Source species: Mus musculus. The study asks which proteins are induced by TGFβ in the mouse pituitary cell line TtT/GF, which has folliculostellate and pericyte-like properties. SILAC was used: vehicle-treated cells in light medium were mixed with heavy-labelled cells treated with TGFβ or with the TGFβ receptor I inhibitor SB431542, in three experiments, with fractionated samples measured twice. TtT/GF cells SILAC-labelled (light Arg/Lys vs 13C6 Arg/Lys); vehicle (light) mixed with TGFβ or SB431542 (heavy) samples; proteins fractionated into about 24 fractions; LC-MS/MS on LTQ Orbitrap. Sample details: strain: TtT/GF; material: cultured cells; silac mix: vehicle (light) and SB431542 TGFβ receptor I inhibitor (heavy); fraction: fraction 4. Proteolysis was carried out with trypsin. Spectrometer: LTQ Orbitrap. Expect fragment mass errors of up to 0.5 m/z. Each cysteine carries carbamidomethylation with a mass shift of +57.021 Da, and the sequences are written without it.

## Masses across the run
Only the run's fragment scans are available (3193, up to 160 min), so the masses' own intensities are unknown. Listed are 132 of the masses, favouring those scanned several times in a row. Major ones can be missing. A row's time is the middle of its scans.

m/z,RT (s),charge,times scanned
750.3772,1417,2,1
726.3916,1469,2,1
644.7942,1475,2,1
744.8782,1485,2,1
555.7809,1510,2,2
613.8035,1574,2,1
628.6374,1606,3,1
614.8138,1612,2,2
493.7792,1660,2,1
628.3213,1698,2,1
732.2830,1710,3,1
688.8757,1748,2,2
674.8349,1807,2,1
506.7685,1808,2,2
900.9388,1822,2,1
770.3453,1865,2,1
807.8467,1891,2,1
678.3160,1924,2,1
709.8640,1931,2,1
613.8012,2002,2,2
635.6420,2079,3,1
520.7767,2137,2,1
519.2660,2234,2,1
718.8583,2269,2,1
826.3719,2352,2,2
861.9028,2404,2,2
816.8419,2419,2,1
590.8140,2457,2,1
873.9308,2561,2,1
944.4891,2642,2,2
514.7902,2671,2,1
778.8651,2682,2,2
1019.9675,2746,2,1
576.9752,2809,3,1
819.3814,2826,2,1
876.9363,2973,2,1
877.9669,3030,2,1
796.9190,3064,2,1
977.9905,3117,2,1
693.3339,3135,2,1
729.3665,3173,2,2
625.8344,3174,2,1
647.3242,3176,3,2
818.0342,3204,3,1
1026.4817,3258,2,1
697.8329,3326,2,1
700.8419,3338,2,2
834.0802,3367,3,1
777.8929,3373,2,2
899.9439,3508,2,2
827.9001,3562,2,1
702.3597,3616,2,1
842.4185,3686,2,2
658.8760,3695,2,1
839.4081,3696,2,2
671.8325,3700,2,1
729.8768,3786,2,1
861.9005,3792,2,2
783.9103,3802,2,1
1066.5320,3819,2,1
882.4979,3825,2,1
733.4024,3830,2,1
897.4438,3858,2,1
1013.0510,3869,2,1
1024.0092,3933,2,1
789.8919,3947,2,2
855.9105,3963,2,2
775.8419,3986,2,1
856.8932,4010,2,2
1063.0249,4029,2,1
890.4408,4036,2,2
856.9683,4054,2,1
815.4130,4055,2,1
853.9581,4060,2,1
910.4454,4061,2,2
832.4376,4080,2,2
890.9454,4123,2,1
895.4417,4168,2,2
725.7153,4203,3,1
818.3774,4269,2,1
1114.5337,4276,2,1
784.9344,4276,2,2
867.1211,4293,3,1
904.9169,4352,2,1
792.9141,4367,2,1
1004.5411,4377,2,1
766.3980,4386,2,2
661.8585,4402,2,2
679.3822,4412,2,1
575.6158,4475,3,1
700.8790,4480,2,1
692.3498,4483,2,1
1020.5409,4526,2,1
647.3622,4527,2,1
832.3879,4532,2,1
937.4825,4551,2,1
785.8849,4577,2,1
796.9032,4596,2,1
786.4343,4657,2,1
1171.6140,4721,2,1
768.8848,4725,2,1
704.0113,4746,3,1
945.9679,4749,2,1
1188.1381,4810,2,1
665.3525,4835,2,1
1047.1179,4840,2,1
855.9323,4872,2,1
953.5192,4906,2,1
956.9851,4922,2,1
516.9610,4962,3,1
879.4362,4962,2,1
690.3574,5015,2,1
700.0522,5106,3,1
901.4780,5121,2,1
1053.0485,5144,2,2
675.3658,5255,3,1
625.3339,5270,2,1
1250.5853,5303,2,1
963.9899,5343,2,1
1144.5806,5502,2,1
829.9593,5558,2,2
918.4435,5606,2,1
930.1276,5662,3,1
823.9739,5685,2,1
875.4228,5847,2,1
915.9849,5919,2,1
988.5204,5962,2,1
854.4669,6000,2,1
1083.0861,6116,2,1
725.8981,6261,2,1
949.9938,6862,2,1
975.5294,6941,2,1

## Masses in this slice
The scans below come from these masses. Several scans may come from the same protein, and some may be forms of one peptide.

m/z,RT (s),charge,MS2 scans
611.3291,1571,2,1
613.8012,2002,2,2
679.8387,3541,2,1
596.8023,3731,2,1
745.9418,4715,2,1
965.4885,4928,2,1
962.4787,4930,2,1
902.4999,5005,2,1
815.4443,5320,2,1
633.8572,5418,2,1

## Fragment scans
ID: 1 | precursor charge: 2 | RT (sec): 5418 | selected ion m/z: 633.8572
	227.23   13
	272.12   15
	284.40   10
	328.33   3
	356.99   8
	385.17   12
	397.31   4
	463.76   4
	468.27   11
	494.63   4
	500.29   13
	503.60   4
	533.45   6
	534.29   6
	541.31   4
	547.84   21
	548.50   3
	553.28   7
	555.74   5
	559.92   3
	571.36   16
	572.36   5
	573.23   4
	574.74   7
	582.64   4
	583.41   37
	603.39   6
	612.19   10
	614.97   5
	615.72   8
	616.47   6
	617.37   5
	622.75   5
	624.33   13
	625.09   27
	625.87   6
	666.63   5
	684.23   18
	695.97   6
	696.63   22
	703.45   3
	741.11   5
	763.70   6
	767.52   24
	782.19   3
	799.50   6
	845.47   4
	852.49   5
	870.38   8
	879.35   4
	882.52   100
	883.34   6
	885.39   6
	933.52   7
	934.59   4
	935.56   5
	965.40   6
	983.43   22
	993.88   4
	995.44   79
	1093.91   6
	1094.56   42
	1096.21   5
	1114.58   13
Ranking:
1. TAVLDAIDALMK[Label:13C(6)]: 99%
Protein: Ran GTPase-activating protein 1 (Rangap1, P46061)
Peak assignments:
y2 284.40
y3 397.31
y4 468.27
y5 583.41
y6 696.63
y7 767.52
y8 882.52
y9 995.44
y10 1094.56
y10++ 547.84
b3 272.12
b4 385.17
b5 500.29
b6 571.36
b7 684.23
b8 799.50
b9 870.38
b10 983.43
b11 1114.58
b6-H2O 553.28
b9-H2O 852.49
b10-H2O 965.40
p-H2O++ 625.09
b6 13C 572.36
y8 13C 883.34

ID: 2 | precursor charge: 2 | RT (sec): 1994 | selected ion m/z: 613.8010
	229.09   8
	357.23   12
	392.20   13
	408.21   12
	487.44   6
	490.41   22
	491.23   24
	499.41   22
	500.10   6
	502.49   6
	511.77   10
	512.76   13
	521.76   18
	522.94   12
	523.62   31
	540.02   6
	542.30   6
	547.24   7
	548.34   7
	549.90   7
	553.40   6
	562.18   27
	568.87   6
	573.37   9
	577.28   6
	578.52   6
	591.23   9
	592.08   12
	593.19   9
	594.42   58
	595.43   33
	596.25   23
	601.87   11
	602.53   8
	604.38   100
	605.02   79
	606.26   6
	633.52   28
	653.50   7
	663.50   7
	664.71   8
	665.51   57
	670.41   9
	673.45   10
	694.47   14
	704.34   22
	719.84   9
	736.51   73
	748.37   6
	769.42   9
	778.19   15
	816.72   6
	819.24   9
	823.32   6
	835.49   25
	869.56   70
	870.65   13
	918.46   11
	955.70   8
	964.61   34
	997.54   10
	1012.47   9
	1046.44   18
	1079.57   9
Ranking:
1. MMEVAAADVQR[Label:13C(6)]: 99%
Protein: Cytosolic non-specific dipeptidase (Cndp2, Q9D1A2)
Peak assignments:
y3 408.21
y5 594.42
y6 665.51
y7 736.51
y8 835.49
y9 964.61
y10++ 548.34
b3 392.20
b4 491.23
b5 562.18
b7 704.34
b9 918.46
b10 1046.44
y5-NH3 577.28
p-H2O++ 604.38

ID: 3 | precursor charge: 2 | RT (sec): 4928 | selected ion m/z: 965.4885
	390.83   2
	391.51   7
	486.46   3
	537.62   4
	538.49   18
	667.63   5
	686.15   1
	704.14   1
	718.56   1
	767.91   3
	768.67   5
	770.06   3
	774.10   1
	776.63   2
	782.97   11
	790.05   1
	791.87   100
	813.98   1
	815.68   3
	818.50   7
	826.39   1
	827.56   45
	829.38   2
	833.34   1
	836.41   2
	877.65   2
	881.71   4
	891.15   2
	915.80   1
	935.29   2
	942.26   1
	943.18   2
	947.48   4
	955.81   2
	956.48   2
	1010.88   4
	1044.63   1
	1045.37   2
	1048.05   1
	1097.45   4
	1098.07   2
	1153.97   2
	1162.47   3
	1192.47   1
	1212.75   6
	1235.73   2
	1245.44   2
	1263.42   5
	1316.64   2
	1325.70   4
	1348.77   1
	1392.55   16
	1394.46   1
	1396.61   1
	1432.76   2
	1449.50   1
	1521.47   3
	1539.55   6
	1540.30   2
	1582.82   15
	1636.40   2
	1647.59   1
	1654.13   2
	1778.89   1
Ranking:
1. YIAPCLDSELTEFPLR[Label:13C(6)]: 99%
Protein: SPARC (Sparc, P07214)
Peak assignments:
y3 391.51
y4 538.49
y5 667.63
y6 768.67
y7 881.71
y8 1010.88
y10 1212.75
y11 1325.70
y13 1582.82
y13++ 791.87
y14++ 827.56
b10 1162.47
b11 1263.42
b12 1392.55
b13 1539.55
y13-H2O++ 782.97
y14-H2O++ 818.50
b7-H2O 815.68
a11 1235.73
p-H2O++ 956.48

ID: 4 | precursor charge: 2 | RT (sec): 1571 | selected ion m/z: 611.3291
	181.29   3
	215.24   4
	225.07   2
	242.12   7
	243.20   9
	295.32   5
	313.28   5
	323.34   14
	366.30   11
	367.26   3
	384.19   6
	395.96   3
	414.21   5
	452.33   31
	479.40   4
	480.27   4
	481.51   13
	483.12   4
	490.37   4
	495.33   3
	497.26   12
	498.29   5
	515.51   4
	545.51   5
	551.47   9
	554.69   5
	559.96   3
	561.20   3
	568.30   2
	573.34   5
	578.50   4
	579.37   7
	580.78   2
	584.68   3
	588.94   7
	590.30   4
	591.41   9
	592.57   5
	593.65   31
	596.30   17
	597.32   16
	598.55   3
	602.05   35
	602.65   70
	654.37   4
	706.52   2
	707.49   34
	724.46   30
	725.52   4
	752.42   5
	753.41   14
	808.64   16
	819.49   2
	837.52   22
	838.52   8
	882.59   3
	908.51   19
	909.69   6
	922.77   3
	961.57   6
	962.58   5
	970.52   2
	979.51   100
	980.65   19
Ranking:
1. LEGNTVGVEAAR[Label:13C(6)]: 99%
Protein: Ran GTPase-activating protein 1 (Rangap1, P46061)
Peak assignments:
y1 181.29
y3 323.34
y4 452.33
y5 551.47
y7 707.49
y8 808.64
y10 979.51
b2 243.20
b4 414.21
b5 515.51
b10 970.52
y6-NH3 591.41
y10-H2O 961.57
y10-H2O++ 481.51
b2-H2O 225.07
b5-H2O 497.26
b6-H2O 596.30
b7-NH3 654.37
b8-H2O 752.42
b8-NH3 753.41
b9-NH3 882.59
a2 215.24
p-H2O++ 602.65
y10 13C 980.65

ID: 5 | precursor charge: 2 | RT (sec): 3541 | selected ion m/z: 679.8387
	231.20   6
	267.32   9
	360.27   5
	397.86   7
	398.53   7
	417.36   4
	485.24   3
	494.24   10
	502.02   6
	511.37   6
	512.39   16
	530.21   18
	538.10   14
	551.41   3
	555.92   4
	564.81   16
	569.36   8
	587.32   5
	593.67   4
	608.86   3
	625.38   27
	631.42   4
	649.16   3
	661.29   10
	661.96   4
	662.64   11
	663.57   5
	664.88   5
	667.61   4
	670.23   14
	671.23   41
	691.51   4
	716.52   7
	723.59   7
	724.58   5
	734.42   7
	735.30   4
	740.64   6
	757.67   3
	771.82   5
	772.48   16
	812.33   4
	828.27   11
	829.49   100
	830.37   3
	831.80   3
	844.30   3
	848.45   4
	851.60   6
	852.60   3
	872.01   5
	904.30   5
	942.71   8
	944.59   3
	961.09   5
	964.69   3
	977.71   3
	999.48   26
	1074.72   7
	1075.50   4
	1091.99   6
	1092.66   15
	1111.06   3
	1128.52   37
Ranking:
1. TEEGLGFNIMGGK[Label:13C(6)]: 99%
Protein: Protein lin-7 homolog C (Lin7c, O88952)
Peak assignments:
y3 267.32
y5 511.37
y6 625.38
y7 772.48
y8 829.49
y9 942.71
y10 999.48
y11 1128.52
y11++ 564.81
b2 231.20
b3 360.27
b4 417.36
b5 530.21
b6 587.32
b7 734.42
b8 848.45
b10 1092.66
y5-NH3 494.24
b5-H2O 512.39
b6-H2O 569.36
b7-H2O 716.52
b9-NH3 944.59
p-H2O++ 671.23
b7 13C 735.30

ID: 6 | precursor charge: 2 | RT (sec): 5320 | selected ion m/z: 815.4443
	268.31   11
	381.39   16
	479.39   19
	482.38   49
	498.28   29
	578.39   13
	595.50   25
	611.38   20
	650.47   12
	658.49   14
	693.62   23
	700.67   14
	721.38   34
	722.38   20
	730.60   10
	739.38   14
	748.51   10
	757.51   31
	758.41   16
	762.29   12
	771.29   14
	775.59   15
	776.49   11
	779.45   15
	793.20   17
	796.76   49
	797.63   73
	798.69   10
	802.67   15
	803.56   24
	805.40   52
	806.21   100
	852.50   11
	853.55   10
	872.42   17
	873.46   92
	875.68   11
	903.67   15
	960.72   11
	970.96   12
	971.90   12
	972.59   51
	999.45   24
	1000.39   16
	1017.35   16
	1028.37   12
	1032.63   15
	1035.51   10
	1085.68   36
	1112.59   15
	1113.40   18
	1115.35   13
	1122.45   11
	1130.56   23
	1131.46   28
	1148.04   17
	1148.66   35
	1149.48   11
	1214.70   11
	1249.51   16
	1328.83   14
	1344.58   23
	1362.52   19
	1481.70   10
Ranking:
1. STLNELVDYITISR[Label:13C(6)]: 99%
Protein: Serine/threonine-protein phosphatase 2A 56 kDa regulatory subunit epsilon isoform (Ppp2r5e, Q61151)
Peak assignments:
y2 268.31
y3 381.39
y4 482.38
y5 595.50
y7 873.46
y8 972.59
y9 1085.68
y10 1214.70
y11 1328.83
y12++ 721.38
b6 658.49
b7 757.51
b8 872.42
b9 1035.51
b10 1148.66
y5-NH3 578.39
b7-H2O 739.38
b10-H2O 1130.56
p-H2O++ 806.21
b10 13C 1149.48

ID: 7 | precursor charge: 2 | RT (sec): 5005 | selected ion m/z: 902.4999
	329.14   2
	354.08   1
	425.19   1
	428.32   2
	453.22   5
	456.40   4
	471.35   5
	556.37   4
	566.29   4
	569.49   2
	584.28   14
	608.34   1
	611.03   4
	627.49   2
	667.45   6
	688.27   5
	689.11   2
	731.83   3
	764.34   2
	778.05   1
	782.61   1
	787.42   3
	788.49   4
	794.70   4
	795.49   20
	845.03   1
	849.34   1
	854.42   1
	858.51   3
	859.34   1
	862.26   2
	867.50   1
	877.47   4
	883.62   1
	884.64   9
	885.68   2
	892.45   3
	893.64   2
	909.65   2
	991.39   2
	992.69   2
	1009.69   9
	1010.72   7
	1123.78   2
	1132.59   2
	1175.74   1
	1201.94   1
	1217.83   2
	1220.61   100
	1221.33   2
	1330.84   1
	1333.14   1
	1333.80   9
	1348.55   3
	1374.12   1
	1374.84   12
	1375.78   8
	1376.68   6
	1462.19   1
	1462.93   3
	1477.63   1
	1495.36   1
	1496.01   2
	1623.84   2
Ranking:
1. EVIELPLTNPELFQR[Label:13C(6)]: 99%
Protein: 26S proteasome regulatory subunit 10B (Psmc6, P62334)
Peak assignments:
y3 456.40
y6 795.49
y7 909.65
y10 1220.61
y10++ 611.03
y11 1333.80
y11++ 667.45
y12 1462.93
y13++ 788.49
b4 471.35
b5 584.28
b7 794.70
b9 1009.69
b13 1496.01
b14 1623.84
y7-NH3 892.45
b4-H2O 453.22
b5-H2O 566.29
b8-H2O 877.47
a5 556.37
y7-NH3 13C 893.64

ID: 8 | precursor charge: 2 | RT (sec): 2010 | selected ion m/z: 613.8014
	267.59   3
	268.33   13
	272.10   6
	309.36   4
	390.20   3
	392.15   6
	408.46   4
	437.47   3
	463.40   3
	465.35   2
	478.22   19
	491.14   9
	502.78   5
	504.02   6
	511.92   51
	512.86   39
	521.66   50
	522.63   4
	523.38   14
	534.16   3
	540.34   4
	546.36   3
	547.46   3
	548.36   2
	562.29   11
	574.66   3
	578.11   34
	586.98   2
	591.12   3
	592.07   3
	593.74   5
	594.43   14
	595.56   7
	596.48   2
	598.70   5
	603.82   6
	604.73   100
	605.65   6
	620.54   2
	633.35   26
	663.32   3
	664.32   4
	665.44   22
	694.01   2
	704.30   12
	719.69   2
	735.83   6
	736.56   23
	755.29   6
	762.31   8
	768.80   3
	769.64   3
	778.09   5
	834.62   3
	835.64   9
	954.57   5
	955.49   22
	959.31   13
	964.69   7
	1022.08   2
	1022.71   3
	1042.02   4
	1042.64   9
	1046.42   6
The same precursor as scan 2 and at about the same time. Shared peaks include that scan's b7, b10, y3, y5, y6, y7, y8 and y9.
Ranking:
1. MMEVAAADVQR[Label:13C(6)]: 99%
Protein: Cytosolic non-specific dipeptidase (Cndp2, Q9D1A2)
Peak assignments:
y2 309.36
y3 408.46
y4 523.38
y5 594.43
y6 665.44
y7 736.56
y8 835.64
y9 964.69
b3 392.15
b4 491.14
b5 562.29
b6 633.35
b7 704.30
b10 1046.42
a4 463.40
p-H2O++ 604.73
y5 13C 595.56

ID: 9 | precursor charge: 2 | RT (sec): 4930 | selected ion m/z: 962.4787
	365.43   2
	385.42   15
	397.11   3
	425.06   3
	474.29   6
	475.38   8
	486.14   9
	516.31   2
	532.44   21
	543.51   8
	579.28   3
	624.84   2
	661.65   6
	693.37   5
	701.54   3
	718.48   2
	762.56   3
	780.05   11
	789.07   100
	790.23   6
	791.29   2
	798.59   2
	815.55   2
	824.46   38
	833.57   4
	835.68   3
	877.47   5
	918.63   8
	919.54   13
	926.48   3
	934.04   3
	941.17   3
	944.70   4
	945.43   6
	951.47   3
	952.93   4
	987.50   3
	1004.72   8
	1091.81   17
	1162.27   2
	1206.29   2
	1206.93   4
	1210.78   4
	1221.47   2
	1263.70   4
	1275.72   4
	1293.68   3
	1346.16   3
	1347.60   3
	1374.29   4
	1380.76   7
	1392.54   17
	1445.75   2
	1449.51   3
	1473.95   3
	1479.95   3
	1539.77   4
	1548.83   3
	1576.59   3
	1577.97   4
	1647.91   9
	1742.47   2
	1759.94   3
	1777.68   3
Compared with scan 3, this peptide measures about 6.02 Da lighter. Recurring here: scan 3's b11 and b13. Shifted by that mass: that scan's y3 to 385.42, y4 to 532.44, y5 to 661.65, y6 to 762.56, y8 to 1004.72.
Ranking:
1. YIAPCLDSELTEFPLR: 99%
Protein: SPARC (Sparc, P07214)
Peak assignments:
y3 385.42
y4 532.44
y5 661.65
y6 762.56
y8 1004.72
y9 1091.81
y12 1479.95
y13++ 789.07
y14 1647.91
y14++ 824.46
b6 718.48
b7 833.57
b11 1263.70
b13 1539.77
y13-H2O++ 780.05
b7-H2O 815.55

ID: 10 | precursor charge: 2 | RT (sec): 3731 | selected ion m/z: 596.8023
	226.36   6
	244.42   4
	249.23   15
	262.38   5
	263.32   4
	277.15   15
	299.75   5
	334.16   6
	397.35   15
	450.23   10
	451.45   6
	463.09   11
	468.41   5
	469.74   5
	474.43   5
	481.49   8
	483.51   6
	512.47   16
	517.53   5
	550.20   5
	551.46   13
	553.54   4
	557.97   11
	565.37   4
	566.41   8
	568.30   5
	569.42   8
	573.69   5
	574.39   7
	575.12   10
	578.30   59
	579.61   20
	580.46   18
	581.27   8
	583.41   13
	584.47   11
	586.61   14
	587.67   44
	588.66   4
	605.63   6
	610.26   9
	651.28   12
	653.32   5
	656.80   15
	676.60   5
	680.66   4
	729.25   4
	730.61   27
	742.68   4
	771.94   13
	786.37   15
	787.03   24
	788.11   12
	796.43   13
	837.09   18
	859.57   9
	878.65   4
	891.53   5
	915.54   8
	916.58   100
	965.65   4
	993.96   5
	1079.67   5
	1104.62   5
Ranking:
1. LYGEFADPFK[Label:13C(6)]: 99%
Protein: Nuclear pore complex protein Nup155 (Nup155, Q99P88)
Peak assignments:
y3 397.35
y4 512.47
y5 583.41
y6 730.61
y7 859.57
y8 916.58
y9 1079.67
b2 277.15
b3 334.16
b4 463.09
b5 610.26
b7 796.43
y5-H2O 565.37
y5-NH3 566.41
a2 249.23
p-H2O++ 587.67

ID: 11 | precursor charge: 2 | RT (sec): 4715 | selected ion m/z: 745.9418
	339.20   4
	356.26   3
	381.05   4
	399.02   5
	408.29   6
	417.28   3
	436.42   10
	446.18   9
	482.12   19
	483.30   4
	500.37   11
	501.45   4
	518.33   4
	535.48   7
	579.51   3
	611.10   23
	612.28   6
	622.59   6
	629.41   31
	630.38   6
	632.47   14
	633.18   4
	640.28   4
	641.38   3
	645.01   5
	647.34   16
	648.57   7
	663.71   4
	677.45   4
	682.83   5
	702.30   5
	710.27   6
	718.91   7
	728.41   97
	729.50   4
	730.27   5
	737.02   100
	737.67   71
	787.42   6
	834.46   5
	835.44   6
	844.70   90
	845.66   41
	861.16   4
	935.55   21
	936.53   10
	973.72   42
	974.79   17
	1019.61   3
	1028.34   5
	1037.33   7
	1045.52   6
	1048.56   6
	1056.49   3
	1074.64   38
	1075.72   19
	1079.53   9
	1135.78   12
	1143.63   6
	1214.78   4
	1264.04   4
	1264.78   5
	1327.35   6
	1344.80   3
Ranking:
1. ESSLTEPVIVGLLK[Label:13C(6)]: 85%
Protein: a variant or close relative of Serine/threonine-protein phosphatase 2A 56 kDa regulatory subunit epsilon isoform (Ppp2r5e, Q61151)
Peak assignments:
y4 436.42
y5 535.48
y6 648.57
y8 844.70
y9 973.72
y10 1074.64
b4 417.28
b5 518.33
b6 647.34
y13-NH3 1344.80
b5-H2O 500.37
b6-H2O 629.41
p-H2O++ 737.02
b5-H2O 13C 501.45
y8 13C 845.66
y9 13C 974.79
y10 13C 1075.72

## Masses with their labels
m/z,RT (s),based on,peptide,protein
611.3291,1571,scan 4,LEGNTVGVEAAR[Label:13C(6)],Rangap1
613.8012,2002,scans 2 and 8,MMEVAAADVQR[Label:13C(6)],Cndp2
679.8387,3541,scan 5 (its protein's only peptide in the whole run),TEEGLGFNIMGGK[Label:13C(6)],Lin7c (rests on one peptide)
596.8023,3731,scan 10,LYGEFADPFK[Label:13C(6)],Nup155
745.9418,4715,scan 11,ESSLTEPVIVGLLK[Label:13C(6)],a variant or close relative of Ppp2r5e
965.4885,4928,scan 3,YIAPCLDSELTEFPLR[Label:13C(6)],Sparc
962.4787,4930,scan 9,YIAPCLDSELTEFPLR,Sparc
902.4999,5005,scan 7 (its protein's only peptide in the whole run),EVIELPLTNPELFQR[Label:13C(6)],Psmc6 (rests on one peptide)
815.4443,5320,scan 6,STLNELVDYITISR[Label:13C(6)],Ppp2r5e
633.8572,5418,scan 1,TAVLDAIDALMK[Label:13C(6)],Rangap1

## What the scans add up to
- Scans 1 and 4: 2 peptides of Ran GTPase-activating protein 1 (Rangap1, P46061). These scans cover residues 56-67 and 490-501 of its 589 residues.
- Scans 6 and 11: 2 peptides of Serine/threonine-protein phosphatase 2A 56 kDa regulatory subunit epsilon isoform (Ppp2r5e, Q61151) or of its close relatives.